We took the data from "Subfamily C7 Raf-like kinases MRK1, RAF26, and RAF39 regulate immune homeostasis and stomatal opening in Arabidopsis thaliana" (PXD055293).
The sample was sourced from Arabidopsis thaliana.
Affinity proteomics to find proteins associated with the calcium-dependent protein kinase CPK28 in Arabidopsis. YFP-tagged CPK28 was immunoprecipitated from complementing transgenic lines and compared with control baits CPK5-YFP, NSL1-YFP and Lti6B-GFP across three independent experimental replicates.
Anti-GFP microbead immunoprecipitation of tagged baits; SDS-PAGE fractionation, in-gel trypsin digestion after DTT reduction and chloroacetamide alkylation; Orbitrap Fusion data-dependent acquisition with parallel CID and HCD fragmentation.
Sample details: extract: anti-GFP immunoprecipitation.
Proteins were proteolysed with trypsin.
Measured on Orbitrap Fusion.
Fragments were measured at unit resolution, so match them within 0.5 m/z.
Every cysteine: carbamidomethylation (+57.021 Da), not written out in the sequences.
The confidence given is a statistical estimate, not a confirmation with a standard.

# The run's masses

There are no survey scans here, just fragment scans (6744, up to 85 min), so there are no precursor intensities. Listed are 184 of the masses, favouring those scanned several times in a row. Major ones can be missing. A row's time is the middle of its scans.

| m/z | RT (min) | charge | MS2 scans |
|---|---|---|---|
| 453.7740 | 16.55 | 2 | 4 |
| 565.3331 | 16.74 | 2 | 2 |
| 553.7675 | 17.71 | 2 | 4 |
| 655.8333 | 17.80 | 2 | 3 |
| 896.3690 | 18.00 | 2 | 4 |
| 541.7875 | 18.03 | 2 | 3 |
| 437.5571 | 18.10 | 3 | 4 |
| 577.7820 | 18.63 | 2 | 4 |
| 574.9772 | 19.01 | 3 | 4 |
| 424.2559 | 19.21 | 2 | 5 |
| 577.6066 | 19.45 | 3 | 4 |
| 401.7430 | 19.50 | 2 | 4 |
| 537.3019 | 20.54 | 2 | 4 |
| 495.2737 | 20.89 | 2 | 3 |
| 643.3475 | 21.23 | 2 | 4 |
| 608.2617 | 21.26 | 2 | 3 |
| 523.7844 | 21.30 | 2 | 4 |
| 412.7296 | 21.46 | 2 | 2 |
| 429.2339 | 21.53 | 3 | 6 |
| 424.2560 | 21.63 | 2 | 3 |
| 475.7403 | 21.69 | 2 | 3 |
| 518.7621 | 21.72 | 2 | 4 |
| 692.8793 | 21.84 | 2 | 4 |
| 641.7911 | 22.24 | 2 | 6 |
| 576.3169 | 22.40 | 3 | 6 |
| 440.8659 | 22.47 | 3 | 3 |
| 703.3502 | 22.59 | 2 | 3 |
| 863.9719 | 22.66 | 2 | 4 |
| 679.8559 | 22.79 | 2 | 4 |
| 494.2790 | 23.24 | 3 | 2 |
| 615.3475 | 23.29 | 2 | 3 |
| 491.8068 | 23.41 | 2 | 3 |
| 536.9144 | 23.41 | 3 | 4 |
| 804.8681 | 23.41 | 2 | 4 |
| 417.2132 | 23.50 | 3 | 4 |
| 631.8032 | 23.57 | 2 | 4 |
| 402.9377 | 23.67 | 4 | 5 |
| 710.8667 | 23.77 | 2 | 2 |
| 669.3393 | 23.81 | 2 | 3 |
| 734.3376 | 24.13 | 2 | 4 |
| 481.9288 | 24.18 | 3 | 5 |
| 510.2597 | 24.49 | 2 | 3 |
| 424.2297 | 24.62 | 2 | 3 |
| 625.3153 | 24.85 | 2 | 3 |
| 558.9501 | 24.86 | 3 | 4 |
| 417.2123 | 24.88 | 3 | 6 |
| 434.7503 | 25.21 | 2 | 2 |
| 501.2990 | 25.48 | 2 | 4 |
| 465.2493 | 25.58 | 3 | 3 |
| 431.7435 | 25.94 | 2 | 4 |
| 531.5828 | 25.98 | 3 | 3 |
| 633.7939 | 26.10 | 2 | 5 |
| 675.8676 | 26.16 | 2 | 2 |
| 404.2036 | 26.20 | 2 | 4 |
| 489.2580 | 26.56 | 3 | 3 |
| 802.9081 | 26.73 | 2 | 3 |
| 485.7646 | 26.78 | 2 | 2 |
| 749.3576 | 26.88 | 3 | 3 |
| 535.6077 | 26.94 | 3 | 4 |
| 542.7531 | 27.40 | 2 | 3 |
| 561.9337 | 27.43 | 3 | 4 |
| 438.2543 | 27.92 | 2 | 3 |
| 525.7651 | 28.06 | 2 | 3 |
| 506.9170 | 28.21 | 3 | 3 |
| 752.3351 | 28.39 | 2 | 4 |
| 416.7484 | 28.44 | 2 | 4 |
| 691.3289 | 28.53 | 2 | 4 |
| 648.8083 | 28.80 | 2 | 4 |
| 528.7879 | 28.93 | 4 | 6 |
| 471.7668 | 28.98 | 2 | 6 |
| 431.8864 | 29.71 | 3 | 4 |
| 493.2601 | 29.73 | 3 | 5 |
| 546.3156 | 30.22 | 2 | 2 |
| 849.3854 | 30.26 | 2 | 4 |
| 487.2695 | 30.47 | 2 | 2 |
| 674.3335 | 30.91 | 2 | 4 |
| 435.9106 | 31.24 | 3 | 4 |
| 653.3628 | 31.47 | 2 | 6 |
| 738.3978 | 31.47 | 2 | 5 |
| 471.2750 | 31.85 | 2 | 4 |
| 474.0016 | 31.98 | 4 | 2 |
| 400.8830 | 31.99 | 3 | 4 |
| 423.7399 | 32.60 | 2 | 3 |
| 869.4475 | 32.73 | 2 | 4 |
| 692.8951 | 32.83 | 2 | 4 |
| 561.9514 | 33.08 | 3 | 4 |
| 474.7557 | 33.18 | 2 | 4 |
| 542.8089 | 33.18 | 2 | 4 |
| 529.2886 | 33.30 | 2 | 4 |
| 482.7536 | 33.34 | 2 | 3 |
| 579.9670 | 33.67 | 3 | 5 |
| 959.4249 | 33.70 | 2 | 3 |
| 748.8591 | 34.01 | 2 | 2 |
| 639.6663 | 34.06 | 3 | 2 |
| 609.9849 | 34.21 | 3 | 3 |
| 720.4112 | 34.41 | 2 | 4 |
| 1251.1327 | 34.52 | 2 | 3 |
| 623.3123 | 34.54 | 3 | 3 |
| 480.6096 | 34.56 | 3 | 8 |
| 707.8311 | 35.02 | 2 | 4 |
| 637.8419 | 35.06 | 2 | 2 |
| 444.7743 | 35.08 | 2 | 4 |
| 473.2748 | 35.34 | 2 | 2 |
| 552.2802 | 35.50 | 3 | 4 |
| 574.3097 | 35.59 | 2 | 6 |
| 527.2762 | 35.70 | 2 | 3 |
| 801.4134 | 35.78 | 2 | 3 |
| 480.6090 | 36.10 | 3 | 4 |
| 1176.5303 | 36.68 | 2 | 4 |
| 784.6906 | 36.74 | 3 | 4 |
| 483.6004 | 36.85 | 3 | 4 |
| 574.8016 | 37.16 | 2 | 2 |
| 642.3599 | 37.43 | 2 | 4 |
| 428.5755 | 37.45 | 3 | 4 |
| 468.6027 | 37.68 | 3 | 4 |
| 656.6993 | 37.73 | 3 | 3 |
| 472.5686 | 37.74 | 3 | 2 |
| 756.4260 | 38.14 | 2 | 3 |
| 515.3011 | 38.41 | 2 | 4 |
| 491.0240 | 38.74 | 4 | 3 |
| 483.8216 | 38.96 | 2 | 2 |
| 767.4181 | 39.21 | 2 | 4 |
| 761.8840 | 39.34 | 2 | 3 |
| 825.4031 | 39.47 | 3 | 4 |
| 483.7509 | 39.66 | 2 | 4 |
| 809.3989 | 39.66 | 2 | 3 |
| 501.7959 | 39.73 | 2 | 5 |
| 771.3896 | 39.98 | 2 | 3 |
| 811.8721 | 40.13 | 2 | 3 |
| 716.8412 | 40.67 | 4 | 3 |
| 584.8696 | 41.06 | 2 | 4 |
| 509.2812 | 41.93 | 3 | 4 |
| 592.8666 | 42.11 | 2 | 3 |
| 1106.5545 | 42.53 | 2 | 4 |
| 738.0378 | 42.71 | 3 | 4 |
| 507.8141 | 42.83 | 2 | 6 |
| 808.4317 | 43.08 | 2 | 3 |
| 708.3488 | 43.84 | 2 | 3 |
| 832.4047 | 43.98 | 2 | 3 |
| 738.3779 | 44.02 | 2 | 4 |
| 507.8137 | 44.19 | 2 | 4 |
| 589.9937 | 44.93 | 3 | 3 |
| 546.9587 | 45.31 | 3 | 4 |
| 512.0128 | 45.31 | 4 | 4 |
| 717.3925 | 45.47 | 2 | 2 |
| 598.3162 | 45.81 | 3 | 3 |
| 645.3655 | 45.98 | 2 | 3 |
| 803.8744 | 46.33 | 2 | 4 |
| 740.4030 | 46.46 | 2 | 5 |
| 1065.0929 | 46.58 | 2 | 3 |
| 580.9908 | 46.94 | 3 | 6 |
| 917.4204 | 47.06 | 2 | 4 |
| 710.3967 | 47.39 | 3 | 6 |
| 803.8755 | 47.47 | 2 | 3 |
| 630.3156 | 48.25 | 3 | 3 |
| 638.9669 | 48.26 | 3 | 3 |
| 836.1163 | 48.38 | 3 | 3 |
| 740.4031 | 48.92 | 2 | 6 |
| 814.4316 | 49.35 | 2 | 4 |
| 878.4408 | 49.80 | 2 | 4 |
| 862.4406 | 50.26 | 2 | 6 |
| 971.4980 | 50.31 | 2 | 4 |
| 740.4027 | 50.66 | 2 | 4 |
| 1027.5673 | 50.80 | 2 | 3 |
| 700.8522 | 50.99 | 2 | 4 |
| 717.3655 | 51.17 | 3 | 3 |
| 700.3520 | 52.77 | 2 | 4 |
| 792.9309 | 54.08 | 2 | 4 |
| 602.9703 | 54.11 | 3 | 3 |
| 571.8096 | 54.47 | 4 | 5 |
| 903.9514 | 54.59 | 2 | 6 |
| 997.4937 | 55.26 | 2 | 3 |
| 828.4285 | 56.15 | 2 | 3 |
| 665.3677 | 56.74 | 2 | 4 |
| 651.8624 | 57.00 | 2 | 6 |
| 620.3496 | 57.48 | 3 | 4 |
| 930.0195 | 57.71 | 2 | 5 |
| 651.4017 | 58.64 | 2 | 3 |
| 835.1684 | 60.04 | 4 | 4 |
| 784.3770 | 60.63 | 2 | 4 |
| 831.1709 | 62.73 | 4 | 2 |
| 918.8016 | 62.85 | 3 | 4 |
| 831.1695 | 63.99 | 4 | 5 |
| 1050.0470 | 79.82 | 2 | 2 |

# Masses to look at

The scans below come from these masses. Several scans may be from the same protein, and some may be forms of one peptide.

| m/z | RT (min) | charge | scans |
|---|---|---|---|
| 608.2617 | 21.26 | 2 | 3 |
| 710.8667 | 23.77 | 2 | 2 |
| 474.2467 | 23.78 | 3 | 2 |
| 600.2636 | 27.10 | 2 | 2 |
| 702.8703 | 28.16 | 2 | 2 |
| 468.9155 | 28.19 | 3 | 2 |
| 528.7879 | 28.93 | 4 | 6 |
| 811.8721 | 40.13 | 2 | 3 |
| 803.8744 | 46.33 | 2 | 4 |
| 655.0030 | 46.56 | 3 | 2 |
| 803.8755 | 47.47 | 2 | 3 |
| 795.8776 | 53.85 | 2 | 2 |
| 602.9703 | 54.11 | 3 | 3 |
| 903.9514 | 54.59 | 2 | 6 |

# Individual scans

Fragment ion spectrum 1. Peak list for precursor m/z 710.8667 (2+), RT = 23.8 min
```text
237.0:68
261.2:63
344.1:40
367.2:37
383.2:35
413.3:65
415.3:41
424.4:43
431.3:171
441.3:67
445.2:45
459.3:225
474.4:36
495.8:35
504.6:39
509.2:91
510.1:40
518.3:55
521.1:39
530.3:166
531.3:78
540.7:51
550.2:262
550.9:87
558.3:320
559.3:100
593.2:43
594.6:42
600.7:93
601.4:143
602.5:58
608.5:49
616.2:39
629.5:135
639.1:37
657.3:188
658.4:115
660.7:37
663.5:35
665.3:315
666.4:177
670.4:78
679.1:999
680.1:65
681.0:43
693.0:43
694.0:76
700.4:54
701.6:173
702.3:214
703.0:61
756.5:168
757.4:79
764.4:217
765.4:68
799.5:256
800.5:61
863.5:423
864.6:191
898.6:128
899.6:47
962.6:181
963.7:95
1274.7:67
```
First choice: YGTHVVVGVTM(+15.99)GGK
Confidence: 99%
Fragment matches: 261.2 [y3] | 431.3 [a4] | 441.3 [b4-H2O] | 459.3 [b4] | 509.2 [y5] | 510.1 [y5+i] | 530.3 [a5] | 550.2 [y11(2+)] | 558.3 [b5] | 559.3 [b5+i] | 629.5 [y13(2+)] | 657.3 [b6] | 665.3 [y7] | 666.4 [y7+i] | 701.6 [precursor-H2O(2+)] | 756.5 [b7] | 757.4 [b7+i] | 764.4 [y8] | 765.4 [y8+i] | 863.5 [y9] | 864.6 [y9+i] | 962.6 [y10] | 963.7 [y10+i] | 1274.7 [b13]

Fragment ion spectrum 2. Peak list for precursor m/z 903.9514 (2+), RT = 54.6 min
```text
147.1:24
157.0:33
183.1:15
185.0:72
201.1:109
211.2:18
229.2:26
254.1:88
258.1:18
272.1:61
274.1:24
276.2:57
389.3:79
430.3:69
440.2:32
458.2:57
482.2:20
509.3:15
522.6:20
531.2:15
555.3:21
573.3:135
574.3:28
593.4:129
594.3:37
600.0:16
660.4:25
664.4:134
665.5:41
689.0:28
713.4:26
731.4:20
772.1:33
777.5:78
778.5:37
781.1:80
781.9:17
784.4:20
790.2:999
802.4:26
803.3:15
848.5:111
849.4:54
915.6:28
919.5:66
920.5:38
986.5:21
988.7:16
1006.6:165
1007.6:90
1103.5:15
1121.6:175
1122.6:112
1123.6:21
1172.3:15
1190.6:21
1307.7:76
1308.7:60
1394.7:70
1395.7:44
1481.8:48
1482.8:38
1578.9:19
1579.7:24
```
First choice: EVPSSWDSAALAGFIEK
Confidence: 99%
Fragment matches: 147.1 [y1] | 201.1 [a2] | 211.2 [b2-H2O] | 229.2 [b2] | 276.2 [y2] | 389.3 [y3] | 593.4 [y5] | 594.3 [y5+i] | 664.4 [y6] | 665.5 [y6+i] | 689.0 [y13-H2O(2+)] | 777.5 [y7] | 778.5 [y7+i] | 781.1 [y15-H2O(2+)] | 790.2 [y15(2+)] | 848.5 [y8] | 849.4 [y8+i] | 919.5 [y9] | 920.5 [y9+i] | 988.7 [y10-H2O] | 1006.6 [y10] | 1007.6 [y10+i] | 1121.6 [y11] | 1122.6 [y11+i] | 1307.7 [y12] | 1308.7 [y12+i] | 1394.7 [y13] | 1395.7 [y13+i] | 1481.8 [y14] | 1482.8 [y14+i] | 1578.9 [y15]

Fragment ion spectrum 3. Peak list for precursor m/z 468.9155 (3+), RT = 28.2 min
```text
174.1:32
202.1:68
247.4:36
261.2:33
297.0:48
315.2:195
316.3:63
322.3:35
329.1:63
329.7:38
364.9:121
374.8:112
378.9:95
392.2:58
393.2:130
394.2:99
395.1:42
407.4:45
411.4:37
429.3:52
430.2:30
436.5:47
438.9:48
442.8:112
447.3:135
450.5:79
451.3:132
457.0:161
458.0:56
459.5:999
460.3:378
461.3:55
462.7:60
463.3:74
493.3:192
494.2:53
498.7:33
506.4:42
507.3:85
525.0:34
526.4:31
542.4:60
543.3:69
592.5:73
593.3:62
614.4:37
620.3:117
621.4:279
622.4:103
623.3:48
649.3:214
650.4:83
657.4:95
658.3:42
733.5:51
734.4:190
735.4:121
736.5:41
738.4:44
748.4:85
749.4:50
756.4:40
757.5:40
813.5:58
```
Compared with scan 1, this peptide measures about 15.99 Da lighter. Shared peaks include scan 1's b6, b7 and y3. Shifted by that mass, divided by the ion's charge: that scan's y5 to 493.3, y7 to 649.3, y8 to 748.4, y11(2+) to 542.4, y13(2+) to 621.4.
First choice: YGTHVVVGVTMGGK
Confidence: 99%
Fragment matches: 261.2 [y3] | 322.3 [b3] | 374.8 [y8(2+)] | 378.9 [b7(2+)] | 392.2 [y4] | 407.4 [b8(2+)] | 457.0 [b9(2+)] | 493.3 [y5] | 494.2 [y5+i] | 507.3 [b10(2+)] | 542.4 [y11(2+)] | 621.4 [y13(2+)] | 649.3 [y7] | 650.4 [y7+i] | 657.4 [b6] | 658.3 [b6+i] | 738.4 [b7-H2O] | 748.4 [y8] | 749.4 [y8+i] | 756.4 [b7] | 813.5 [b8]

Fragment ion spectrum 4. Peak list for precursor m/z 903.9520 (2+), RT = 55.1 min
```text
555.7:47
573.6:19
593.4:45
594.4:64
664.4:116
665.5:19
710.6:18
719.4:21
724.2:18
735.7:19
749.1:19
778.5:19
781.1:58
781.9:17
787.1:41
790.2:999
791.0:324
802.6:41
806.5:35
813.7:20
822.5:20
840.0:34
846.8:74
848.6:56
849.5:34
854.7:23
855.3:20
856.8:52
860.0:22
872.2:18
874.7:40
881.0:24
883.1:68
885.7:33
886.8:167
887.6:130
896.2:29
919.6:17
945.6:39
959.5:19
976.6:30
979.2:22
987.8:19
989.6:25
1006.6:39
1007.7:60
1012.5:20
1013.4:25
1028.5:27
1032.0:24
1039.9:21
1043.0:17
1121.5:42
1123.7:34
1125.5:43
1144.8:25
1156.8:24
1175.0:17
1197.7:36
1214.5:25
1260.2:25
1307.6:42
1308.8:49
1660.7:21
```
Same precursor as scan 2. Recurring here: that scan's y5, y6, y8, y10, y11, y12 and y15(2+).
First choice: EVPSSWDSAALAGFIEK
Confidence: 99%
Fragment matches: 593.4 [y5] | 664.4 [y6] | 665.5 [y6+i] | 790.2 [y15(2+)] | 848.6 [y8] | 849.5 [y8+i] | 989.6 [y10-NH3] | 1006.6 [y10] | 1012.5 [b10-H2O] | 1121.5 [y11] | 1125.5 [b11-H2O] | 1214.5 [b12] | 1307.6 [y12] | 1660.7 [b16]

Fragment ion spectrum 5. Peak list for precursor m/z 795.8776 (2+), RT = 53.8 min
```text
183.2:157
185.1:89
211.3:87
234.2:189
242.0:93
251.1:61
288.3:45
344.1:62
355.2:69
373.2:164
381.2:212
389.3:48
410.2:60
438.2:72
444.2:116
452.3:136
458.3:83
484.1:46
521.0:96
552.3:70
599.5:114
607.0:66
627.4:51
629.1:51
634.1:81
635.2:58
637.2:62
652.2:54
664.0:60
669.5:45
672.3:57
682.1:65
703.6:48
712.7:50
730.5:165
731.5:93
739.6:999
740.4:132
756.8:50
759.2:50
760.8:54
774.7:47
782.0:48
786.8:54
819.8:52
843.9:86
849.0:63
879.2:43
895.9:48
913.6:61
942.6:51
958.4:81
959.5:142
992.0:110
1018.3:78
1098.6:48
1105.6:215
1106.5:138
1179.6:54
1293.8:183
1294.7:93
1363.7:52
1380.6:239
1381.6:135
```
First choice: IPSGMFNNMFAFSK
Confidence: 99%
Fragment matches: 183.2 [a2] | 211.3 [b2] | 234.2 [y2] | 355.2 [b4] | 381.2 [y3] | 452.3 [y4] | 458.3 [a5] | 599.5 [y5] | 739.6 [y13(2+)] | 958.4 [y8] | 1105.6 [y9] | 1106.5 [y9+i] | 1293.8 [y11] | 1294.7 [y11+i] | 1363.7 [y12-NH3] | 1380.6 [y12] | 1381.6 [y12+i]

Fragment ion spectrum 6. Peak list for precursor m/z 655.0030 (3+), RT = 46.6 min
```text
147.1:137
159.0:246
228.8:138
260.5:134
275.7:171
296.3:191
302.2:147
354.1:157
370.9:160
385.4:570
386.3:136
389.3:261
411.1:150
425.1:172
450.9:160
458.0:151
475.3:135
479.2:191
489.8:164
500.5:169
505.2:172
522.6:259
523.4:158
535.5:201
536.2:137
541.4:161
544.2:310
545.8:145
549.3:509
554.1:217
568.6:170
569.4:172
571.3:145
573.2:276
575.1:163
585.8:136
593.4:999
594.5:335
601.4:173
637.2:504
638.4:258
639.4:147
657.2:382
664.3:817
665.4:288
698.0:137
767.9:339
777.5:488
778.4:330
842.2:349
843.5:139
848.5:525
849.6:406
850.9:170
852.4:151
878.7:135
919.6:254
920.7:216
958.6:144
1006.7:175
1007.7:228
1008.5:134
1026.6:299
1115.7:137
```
Relative to scan 4, this peptide measures about 156.10 Da heavier. Shared peaks include that scan's y5, y6, y8 and y10.
First choice: REVPSSWDSAALAGFIEK
Confidence: 99%
Fragment matches: 147.1 [y1] | 159.0 [Imm-W] | 385.4 [b3] | 386.3 [b3+i] | 389.3 [y3] | 479.2 [b8(2+)] | 536.2 [y4] | 549.3 [b10-H2O(2+)] | 569.4 [b5] | 593.4 [y5] | 594.5 [y5+i] | 664.3 [y6] | 665.4 [y6+i] | 698.0 [y13(2+)] | 777.5 [y7] | 848.5 [y8] | 919.6 [y9] | 1006.7 [y10] | 1115.7 [b10]

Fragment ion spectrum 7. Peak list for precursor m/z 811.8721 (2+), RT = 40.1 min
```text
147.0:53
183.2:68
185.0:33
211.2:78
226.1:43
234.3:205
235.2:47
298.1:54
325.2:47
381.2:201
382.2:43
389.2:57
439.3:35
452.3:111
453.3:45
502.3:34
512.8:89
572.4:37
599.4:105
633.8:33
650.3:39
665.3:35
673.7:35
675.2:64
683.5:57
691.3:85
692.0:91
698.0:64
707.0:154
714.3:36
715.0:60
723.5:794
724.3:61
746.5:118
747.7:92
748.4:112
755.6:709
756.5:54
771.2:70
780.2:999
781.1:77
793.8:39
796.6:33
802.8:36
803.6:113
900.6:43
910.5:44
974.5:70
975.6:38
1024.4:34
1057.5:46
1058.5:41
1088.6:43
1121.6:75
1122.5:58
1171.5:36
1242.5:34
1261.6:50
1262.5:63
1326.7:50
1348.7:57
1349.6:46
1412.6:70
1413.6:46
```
Relative to scan 5, the neutral mass is about 31.99 Da heavier. Shared peaks include scan 5's b2, y2, y3, y4 and y5. Shifted by that mass, divided by the ion's charge: that scan's y12 to 1412.6, y13(2+) to 755.6.
First choice: IPSGM(+15.99)FNNM(+15.99)FAFSK
Confidence: 99%
Fragment matches: 183.2 [a2] | 211.2 [b2] | 234.3 [y2] | 298.1 [b3] | 381.2 [y3] | 382.2 [y3+i] | 452.3 [y4] | 453.3 [y4+i] | 502.3 [b5] | 599.4 [y5] | 707.0 [y12(2+)] | 746.5 [y6 or y13-H2O(2+)] | 755.6 [y13(2+)] | 974.5 [y8] | 975.6 [y8+i] | 1024.4 [b9] | 1121.6 [y9] | 1122.5 [y9+i] | 1171.5 [b10] | 1242.5 [b11] | 1412.6 [y12] | 1413.6 [y12+i]

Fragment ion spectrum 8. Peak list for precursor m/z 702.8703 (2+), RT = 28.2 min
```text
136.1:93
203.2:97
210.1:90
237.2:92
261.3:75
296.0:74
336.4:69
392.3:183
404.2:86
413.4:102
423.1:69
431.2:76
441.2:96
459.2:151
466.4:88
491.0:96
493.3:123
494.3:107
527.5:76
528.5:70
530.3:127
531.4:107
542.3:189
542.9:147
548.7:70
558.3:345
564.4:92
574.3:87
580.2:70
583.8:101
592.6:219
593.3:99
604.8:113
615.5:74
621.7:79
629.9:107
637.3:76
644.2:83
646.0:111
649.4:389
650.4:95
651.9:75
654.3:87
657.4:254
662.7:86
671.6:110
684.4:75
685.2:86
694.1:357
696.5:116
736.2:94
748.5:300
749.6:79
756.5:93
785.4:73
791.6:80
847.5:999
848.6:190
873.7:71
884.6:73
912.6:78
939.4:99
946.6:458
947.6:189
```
The same neutral mass as scan 3, in a different charge state and at about the same time. Shared peaks include that scan's b6, b7, y3, y4, y5, y7 and y8.
First choice: YGTHVVVGVTMGGK
Confidence: 99%
Fragment matches: 203.2 [b2-H2O] | 261.3 [y3] | 392.3 [y4] | 431.2 [a4] | 441.2 [b4-H2O] | 459.2 [b4] | 493.3 [y5] | 530.3 [a5] | 558.3 [b5] | 574.3 [y6-H2O] | 649.4 [y7] | 650.4 [y7+i] | 657.4 [b6] | 694.1 [precursor-H2O(2+)] | 748.5 [y8] | 749.6 [y8+i] | 756.5 [b7] | 785.4 [a8] | 847.5 [y9] | 848.6 [y9+i] | 884.6 [a9] | 912.6 [b9] | 946.6 [y10] | 947.6 [y10+i]

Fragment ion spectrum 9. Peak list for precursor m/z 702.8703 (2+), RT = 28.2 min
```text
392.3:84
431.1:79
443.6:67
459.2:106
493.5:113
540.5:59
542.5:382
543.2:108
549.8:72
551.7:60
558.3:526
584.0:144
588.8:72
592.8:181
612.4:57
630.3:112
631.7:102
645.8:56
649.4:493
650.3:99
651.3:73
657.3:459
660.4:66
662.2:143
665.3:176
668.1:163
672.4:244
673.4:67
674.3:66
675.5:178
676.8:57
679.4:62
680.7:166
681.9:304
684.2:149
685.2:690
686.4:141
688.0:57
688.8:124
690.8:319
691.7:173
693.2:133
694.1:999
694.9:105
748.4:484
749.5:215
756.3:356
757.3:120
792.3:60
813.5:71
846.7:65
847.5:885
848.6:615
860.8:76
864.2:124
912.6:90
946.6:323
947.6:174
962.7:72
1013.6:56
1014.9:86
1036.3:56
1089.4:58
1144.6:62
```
The same precursor as scan 8 and at about the same time. The peaks in common include that scan's b6, b7, b9, y4, y7, y8, y9 and y10.
First choice: YGTHVVVGVTMGGK
Confidence: 99%
Fragment matches: 392.3 [y4] | 431.1 [a4] | 459.2 [b4] | 542.5 [y11(2+)] | 558.3 [b5] | 584.0 [y12-H2O(2+)] | 649.4 [y7] | 650.3 [y7+i] | 657.3 [b6] | 694.1 [precursor-H2O(2+)] | 748.4 [y8] | 749.5 [y8+i] | 756.3 [b7] | 757.3 [b7+i] | 813.5 [b8] | 847.5 [y9] | 848.6 [y9+i] | 912.6 [b9] | 946.6 [y10] | 947.6 [y10+i] | 1013.6 [b10] | 1144.6 [b11]

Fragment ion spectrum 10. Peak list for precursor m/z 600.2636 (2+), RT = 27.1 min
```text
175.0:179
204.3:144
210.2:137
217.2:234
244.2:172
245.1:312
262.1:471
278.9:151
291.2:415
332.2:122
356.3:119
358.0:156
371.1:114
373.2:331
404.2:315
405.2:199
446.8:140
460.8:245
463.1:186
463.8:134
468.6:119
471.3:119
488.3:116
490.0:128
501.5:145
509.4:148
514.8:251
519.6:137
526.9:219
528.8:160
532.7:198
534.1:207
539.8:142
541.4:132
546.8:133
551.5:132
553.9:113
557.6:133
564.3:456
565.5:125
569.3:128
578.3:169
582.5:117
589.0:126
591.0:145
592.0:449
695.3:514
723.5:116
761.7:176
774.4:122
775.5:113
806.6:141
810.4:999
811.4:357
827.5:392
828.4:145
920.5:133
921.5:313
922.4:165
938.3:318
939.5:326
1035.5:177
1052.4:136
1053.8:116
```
First choice: FNQDMCLSGK
Confidence: 99%
Fragment matches: 245.1 [b2-NH3] | 262.1 [b2] | 291.2 [y3] | 373.2 [b3-NH3] | 404.2 [y4] | 488.3 [b4-NH3] | 526.9 [y9(2+)] | 564.3 [y5] | 565.5 [y5+i] | 695.3 [y6] | 810.4 [y7] | 811.4 [y7+i] | 938.3 [y8] | 1052.4 [y9]

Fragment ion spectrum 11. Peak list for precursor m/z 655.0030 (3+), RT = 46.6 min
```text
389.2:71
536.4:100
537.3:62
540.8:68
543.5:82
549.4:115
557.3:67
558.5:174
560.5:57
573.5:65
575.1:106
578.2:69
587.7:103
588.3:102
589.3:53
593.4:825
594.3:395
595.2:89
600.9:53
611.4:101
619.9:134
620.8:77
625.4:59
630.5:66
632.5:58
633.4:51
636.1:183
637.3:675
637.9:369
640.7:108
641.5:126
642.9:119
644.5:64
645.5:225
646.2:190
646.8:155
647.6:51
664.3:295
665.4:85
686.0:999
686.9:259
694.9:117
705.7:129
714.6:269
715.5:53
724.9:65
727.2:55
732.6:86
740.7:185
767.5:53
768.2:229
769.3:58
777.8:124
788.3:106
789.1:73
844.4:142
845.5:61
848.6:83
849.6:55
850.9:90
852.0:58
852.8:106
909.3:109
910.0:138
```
Same precursor as scan 6 and at about the same time. Shared peaks include that scan's y4, y5, y6 and y8.
First choice: REVPSSWDSAALAGFIEK
Confidence: 90%
Fragment matches: 536.4 [y4] | 558.5 [b10(2+)] | 593.4 [y5] | 594.3 [y5+i] | 664.3 [y6] | 665.4 [y6+i] | 686.0 [b13(2+)] | 714.6 [b14(2+)] | 788.3 [b15(2+)] | 848.6 [y8] | 849.6 [y8+i] | 909.3 [b17(2+)]

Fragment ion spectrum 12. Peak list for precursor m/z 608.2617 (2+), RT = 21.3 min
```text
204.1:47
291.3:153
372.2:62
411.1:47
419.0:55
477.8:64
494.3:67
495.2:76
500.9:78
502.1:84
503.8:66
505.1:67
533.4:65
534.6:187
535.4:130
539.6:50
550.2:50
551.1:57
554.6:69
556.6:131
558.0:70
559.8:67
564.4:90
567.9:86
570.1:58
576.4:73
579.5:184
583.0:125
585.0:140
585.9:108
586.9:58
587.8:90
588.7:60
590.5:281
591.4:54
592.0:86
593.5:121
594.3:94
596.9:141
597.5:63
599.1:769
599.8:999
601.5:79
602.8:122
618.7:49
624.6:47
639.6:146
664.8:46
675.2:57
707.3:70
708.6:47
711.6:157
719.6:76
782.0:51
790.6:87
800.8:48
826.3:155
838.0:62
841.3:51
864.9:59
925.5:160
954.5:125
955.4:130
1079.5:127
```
Compared with scan 10, this peptide measures about 16.00 Da heavier. Recurring here: scan 10's y3 and y5. Shifted by that mass: scan 10's y6 to 711.6, y7 to 826.3, y8 to 954.5.
First choice: FNQDM(+15.99)CLSGK
Confidence: 99%
Fragment matches: 204.1 [y2] | 291.3 [y3] | 372.2 [b3-H2O] | 477.8 [y8(2+)] | 505.1 [b4] | 564.4 [y5] | 599.1 [precursor-H2O(2+)] | 711.6 [y6] | 826.3 [y7] | 925.5 [b7] | 954.5 [y8]

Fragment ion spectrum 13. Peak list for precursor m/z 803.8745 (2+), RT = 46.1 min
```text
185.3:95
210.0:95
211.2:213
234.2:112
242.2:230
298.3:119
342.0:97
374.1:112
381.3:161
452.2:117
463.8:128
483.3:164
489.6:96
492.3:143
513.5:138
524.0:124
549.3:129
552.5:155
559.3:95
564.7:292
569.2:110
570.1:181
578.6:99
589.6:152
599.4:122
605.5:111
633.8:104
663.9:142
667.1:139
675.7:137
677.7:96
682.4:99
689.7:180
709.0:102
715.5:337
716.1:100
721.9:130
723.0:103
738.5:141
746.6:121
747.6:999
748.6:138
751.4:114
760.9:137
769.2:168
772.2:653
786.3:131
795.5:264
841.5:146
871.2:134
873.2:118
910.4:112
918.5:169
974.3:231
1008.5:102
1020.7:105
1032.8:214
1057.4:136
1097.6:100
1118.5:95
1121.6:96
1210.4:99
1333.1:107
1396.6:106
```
Compared with scan 7, this peptide measures about 16.00 Da lighter. The peaks in common include scan 7's b2, b3, y2, y3, y4, y5, y8 and y9. Moved by the same mass: scan 7's b9 to 1008.5, y12 to 1396.6.
First choice: IPSGMFNNM(+15.99)FAFSK
Confidence: 95%
Fragment matches: 211.2 [b2] | 234.2 [y2] | 298.3 [b3] | 381.3 [y3] | 452.2 [y4] | 599.4 [y5] | 605.5 [a6] | 746.6 [y6] | 747.6 [y13(2+) or b7] | 974.3 [y8] | 1008.5 [b9] | 1121.6 [y9] | 1396.6 [y12]

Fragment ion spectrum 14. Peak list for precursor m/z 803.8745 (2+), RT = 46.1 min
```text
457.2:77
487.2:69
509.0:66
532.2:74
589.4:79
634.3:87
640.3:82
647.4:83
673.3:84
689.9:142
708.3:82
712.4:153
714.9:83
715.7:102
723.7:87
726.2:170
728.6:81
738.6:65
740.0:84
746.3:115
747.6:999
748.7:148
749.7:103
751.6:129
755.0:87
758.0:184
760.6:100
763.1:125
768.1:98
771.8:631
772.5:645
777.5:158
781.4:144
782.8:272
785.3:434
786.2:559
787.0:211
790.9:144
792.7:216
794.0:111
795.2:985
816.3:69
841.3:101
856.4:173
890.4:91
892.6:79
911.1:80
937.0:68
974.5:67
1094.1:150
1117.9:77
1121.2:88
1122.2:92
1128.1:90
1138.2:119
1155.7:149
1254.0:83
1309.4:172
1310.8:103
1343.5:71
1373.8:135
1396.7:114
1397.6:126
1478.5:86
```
The same precursor as scan 13 and at about the same time. Recurring here: that scan's y6, y8 and y12.
First choice: IPSGMFNNM(+15.99)FAFSK
Confidence: 80%
Alternatives: IPSGM(+15.99)FNNMFAFSK - 20%
Fragment matches, taking the likeliest candidate: 738.6 [y13-H2O(2+)] | 746.3 [y6] | 747.6 [b7 or y13(2+)] | 795.2 [precursor-H2O(2+)] | 974.5 [y8] | 1155.7 [b10] | 1373.8 [b12] | 1396.7 [y12]

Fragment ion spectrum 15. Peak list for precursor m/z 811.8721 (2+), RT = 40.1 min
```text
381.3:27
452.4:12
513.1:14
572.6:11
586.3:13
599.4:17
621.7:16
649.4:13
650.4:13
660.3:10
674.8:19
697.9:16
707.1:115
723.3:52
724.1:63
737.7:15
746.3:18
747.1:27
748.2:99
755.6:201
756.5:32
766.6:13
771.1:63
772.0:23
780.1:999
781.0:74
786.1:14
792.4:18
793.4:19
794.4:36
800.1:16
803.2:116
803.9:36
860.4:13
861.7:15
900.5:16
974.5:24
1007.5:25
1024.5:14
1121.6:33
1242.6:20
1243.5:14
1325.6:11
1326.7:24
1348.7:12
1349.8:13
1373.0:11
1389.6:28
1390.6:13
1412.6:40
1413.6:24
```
Same precursor as scan 7 and at about the same time. Shared peaks include scan 7's b11, y3, y5, y8, y9, y12, y12(2+) and y13(2+).
First choice: IPSGM(+15.99)FNNM(+15.99)FAFSK
Confidence: 99%
Fragment matches: 381.3 [y3] | 599.4 [y5] | 707.1 [y12(2+)] | 755.6 [y13(2+)] | 803.2 [precursor-H2O(2+)] | 974.5 [y8] | 1007.5 [b9-NH3] | 1121.6 [y9] | 1242.6 [b11] | 1243.5 [b11+i] | 1389.6 [b12] | 1390.6 [b12+i] | 1412.6 [y12] | 1413.6 [y12+i]

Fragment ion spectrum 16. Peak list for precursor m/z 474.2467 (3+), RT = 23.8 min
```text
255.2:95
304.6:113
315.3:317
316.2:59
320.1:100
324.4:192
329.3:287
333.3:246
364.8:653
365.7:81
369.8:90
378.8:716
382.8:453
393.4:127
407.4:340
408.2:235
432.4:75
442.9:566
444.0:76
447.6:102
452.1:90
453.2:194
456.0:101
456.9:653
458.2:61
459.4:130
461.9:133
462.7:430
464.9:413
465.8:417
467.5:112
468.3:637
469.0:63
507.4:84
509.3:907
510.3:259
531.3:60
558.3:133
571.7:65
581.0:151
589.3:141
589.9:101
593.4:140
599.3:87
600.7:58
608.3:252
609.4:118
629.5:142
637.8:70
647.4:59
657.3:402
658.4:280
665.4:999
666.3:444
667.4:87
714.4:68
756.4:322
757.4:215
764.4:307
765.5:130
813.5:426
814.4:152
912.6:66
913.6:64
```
The same neutral mass as scan 1, in a different charge state and at about the same time. Shared peaks include scan 1's b5, b6, b7, y5, y7, y8 and y13(2+).
First choice: YGTHVVVGVTM(+15.99)GGK
Confidence: 99%
Fragment matches: 255.2 [y5(2+)] | 329.3 [b6(2+)] | 333.3 [y7(2+)] | 369.8 [b7-H2O(2+)] | 378.8 [b7(2+)] | 382.8 [y8(2+)] | 407.4 [b8(2+)] | 408.2 [y4] | 432.4 [y9(2+)] | 456.9 [b9(2+)] | 468.3 [precursor-H2O(3+)] | 507.4 [b10(2+)] | 509.3 [y5] | 510.3 [y5+i] | 558.3 [b5] | 571.7 [b11-H2O(2+)] | 581.0 [b11(2+)] | 608.3 [y6] | 629.5 [y13(2+)] | 637.8 [b13(2+)] | 647.4 [y7-H2O] | 657.3 [b6] | 665.4 [y7] | 666.3 [y7+i] | 756.4 [b7] | 764.4 [y8] | 765.5 [y8+i] | 813.5 [b8] | 814.4 [b8+i] | 912.6 [b9]

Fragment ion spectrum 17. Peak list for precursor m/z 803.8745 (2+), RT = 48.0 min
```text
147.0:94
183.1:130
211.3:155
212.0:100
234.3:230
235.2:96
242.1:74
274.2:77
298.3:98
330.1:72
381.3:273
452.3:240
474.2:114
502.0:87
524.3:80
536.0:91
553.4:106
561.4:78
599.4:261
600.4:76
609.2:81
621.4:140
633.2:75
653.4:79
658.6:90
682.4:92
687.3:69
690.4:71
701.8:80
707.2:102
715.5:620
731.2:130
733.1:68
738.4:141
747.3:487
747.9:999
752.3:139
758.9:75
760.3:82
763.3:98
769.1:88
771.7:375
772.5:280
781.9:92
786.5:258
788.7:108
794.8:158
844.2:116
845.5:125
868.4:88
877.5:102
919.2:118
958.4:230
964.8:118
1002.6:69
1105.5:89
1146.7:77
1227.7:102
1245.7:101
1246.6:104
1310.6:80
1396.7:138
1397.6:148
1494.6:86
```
Same precursor as scan 13, but 2 min later. A modification may sit on another residue here, which would move the fragments between the two sites. The peaks in common include that scan's b2, b3, y2, y3, y4, y5 and y12.
First choice: IPSGM(+15.99)FNNMFAFSK
Confidence: 99%
Fragment matches: 183.1 [a2] | 211.3 [b2] | 234.3 [y2] | 298.3 [b3] | 381.3 [y3] | 452.3 [y4] | 474.2 [a5] | 553.4 [y9(2+)] | 599.4 [y5] | 600.4 [y5+i] | 621.4 [a6] | 738.4 [y13-H2O(2+)] | 747.3 [y13(2+)] | 763.3 [b7] | 794.8 [precursor-H2O(2+)] | 877.5 [b8] | 958.4 [y8] | 1105.5 [y9] | 1396.7 [y12] | 1397.6 [y12+i]

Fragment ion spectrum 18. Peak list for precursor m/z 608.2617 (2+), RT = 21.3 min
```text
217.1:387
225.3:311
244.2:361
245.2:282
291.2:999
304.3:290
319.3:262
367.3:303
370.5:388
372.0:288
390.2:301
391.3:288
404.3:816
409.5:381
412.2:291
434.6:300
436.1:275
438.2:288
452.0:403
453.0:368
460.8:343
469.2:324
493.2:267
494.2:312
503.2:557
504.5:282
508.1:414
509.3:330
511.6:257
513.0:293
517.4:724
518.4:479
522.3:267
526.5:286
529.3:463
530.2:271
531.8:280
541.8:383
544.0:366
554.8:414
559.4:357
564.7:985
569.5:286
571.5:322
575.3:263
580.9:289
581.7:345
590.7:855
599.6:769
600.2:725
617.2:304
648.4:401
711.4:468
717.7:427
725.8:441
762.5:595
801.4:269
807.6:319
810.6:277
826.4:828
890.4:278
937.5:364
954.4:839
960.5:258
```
Same precursor as scan 12 and at about the same time. The peaks in common include scan 12's y3, y6, y7 and y8.
First choice: FNQDM(+15.99)CLSGK
Confidence: 99%
Fragment matches: 244.2 [b2-H2O] | 291.2 [y3] | 390.2 [b3] | 404.3 [y4] | 599.6 [precursor-H2O(2+)] | 711.4 [y6] | 826.4 [y7] | 954.4 [y8]

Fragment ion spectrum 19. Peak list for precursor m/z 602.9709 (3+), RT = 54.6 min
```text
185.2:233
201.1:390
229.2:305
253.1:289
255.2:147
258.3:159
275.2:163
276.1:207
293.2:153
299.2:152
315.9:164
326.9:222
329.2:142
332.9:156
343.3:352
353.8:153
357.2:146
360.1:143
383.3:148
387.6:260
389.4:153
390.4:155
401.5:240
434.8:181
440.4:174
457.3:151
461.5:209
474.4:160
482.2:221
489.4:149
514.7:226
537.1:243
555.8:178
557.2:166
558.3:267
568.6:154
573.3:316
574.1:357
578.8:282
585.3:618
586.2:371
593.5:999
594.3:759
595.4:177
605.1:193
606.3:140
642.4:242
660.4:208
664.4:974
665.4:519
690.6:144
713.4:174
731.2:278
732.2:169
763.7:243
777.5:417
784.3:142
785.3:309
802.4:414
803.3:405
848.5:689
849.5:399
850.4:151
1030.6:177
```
The same neutral mass as scan 4, at another charge and at about the same time. Recurring here: that scan's y5, y6 and y8.
First choice: EVPSSWDSAALAGFIEK
Confidence: 90%
Fragment matches: 201.1 [a2] | 229.2 [b2] | 276.1 [y2] | 332.9 [y6(2+)] | 389.4 [y3] | 593.5 [y5] | 664.4 [y6] | 665.4 [y6+i] | 777.5 [y7] | 848.5 [y8] | 849.5 [y8+i] | 1030.6 [b10]

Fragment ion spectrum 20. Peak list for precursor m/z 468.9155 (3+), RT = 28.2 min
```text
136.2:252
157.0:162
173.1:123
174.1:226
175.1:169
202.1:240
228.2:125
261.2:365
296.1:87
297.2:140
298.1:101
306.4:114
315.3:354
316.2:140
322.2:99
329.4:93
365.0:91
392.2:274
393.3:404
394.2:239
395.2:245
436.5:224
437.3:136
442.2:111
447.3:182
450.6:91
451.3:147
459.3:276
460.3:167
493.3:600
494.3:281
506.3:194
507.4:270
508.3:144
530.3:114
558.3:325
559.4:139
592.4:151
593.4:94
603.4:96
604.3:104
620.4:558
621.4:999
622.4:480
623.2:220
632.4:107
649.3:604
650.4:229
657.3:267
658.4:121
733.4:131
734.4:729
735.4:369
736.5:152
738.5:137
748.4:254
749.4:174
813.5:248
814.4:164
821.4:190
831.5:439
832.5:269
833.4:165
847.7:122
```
Same precursor as scan 3 and at about the same time. The peaks in common include scan 3's b8, b10(2+), y3, y4, y5, y7, y8 and y13(2+).
First choice: YGTHVVVGVTMGGK
Confidence: 99%
Fragment matches: 261.2 [y3] | 322.2 [b3] | 329.4 [b6(2+)] | 392.2 [y4] | 493.3 [y5] | 507.4 [b10(2+)] | 530.3 [a5] | 558.3 [b5] | 559.4 [b5+i] | 592.4 [y6 or b12-H2O(2+)] | 621.4 [y13(2+)] | 649.3 [y7] | 650.4 [y7+i] | 657.3 [b6] | 658.4 [b6+i] | 748.4 [y8] | 813.5 [b8] | 814.4 [b8+i]

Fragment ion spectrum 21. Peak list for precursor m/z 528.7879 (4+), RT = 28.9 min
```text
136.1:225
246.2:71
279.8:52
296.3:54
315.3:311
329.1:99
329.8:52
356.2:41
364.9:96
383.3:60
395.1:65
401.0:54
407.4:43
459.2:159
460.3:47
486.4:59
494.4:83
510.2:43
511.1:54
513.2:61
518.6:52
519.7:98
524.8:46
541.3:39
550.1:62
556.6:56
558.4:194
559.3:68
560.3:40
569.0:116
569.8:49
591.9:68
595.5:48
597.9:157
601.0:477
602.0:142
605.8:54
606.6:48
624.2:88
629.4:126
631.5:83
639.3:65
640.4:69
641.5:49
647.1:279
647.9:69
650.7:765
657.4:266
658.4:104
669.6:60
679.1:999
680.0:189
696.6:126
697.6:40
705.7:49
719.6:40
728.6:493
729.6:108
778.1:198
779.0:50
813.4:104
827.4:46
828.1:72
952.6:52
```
Relative to scan 1, the neutral mass is about 691.40 Da heavier. Recurring here: that scan's b4, b5 and b6. Shifted by that mass: that scan's y3 to 952.6 (y9 here).
First choice: YGTHVVVGVTM(+15.99)GGKDVIHVK
Confidence: 99%
Fragment matches: 136.1 [Imm-Y] | 246.2 [y2] | 329.1 [b6(2+)] | 383.3 [y3] | 459.2 [b4] | 460.3 [b4+i] | 558.4 [b5] | 559.3 [b5+i] | 595.5 [y5] | 597.9 [y17(3+)] | 601.0 [y11(2+)] | 631.5 [y18(3+)] | 639.3 [b6-H2O] | 650.7 [y12(2+) or y19(3+)] | 657.4 [b6] | 658.4 [b6+i] | 679.1 [y13(2+)] | 728.6 [y14(2+)] | 778.1 [y15(2+)] | 813.4 [b8] | 827.4 [y16(2+)] | 952.6 [y9]

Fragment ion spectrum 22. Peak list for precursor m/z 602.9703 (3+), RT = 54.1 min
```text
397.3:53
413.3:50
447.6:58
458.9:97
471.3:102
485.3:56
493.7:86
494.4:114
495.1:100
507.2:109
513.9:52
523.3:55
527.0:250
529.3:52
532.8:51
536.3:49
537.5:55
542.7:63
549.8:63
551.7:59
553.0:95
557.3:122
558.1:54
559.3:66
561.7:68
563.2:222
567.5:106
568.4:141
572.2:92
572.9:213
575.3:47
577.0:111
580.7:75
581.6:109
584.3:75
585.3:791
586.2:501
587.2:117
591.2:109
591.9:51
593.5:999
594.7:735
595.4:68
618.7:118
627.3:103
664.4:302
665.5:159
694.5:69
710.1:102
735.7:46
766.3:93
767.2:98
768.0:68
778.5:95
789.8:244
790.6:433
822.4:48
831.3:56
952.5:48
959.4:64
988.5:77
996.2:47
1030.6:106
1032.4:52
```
The same neutral mass as scan 4, at another charge. The peaks in common include scan 4's y5, y6 and y15(2+).
First choice: EVPSSWDSAALAGFIEK
Confidence: 99%
Fragment matches: 413.3 [b4] | 471.3 [b9-H2O(2+)] | 536.3 [y4] | 561.7 [y11(2+)] | 593.5 [y5] | 664.4 [y6] | 665.5 [y6+i] | 710.1 [b14(2+)] | 789.8 [y15(2+)] | 959.4 [b9] | 1030.6 [b10]

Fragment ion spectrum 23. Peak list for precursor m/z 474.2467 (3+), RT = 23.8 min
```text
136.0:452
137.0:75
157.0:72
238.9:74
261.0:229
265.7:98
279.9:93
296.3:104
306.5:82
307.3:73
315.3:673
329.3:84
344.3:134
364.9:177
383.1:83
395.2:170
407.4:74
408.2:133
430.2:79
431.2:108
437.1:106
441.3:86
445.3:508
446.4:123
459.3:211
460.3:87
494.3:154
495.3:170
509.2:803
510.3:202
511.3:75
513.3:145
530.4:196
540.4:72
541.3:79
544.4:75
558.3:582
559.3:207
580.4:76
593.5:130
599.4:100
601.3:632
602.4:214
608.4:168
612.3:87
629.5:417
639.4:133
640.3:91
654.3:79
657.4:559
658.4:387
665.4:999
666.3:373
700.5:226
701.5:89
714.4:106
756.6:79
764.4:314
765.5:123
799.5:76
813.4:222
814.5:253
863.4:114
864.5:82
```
Same precursor as scan 16 and at about the same time. Shared peaks include scan 16's b8, b8(2+), y4, y5, y6, y7, y8 and y13(2+).
First choice: YGTHVVVGVTM(+15.99)GGK
Confidence: 99%
Fragment matches: 136.0 [Imm-Y] | 261.0 [y3] | 279.9 [b5(2+)] | 329.3 [b6(2+)] | 407.4 [b8(2+)] | 408.2 [y4] | 441.3 [b4-H2O] | 459.3 [b4] | 460.3 [b4+i] | 509.2 [y5] | 510.3 [y5+i] | 540.4 [b5-H2O] | 558.3 [b5] | 559.3 [b5+i] | 601.3 [y12(2+)] | 608.4 [y6] | 629.5 [y13(2+)] | 639.4 [b6-H2O] | 657.4 [b6] | 665.4 [y7] | 666.3 [y7+i] | 756.6 [b7] | 764.4 [y8] | 765.5 [y8+i] | 813.4 [b8] | 863.4 [y9]

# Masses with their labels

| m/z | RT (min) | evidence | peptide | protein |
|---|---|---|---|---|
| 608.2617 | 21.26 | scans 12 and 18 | FNQDM(+15.99)CLSGK | NSL1 |
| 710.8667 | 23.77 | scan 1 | YGTHVVVGVTM(+15.99)GGK | NSL1 |
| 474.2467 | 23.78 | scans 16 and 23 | YGTHVVVGVTM(+15.99)GGK | NSL1 |
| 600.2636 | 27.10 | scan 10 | FNQDMCLSGK | NSL1 |
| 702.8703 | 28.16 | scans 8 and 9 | YGTHVVVGVTMGGK | NSL1 |
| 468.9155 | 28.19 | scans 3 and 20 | YGTHVVVGVTMGGK | NSL1 |
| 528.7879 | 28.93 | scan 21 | YGTHVVVGVTM(+15.99)GGKDVIHVK | NSL1 |
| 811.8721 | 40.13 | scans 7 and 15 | IPSGM(+15.99)FNNM(+15.99)FAFSK | NSL1 |
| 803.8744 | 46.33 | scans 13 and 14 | IPSGMFNNM(+15.99)FAFSK | NSL1 |
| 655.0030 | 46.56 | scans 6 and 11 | REVPSSWDSAALAGFIEK | NSL1 |
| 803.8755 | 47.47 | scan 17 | IPSGM(+15.99)FNNMFAFSK | NSL1 |
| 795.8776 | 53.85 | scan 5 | IPSGMFNNMFAFSK | NSL1 |
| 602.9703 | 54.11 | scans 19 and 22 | EVPSSWDSAALAGFIEK | NSL1 |
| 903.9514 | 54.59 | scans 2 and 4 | EVPSSWDSAALAGFIEK | NSL1 |

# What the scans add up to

- Scans 1, 2, 3, 4, 5, 6, 7, 8, 9, 10, 11, 12, 13, 14, 15, 16, 17, 18, 19, 20, 21, 22 and 23: 6 peptides of MACPF domain-containing protein NSL1 (NSL1, Q9SGN6). These scans cover residues 96-119 and 158-195 of its 612 residues.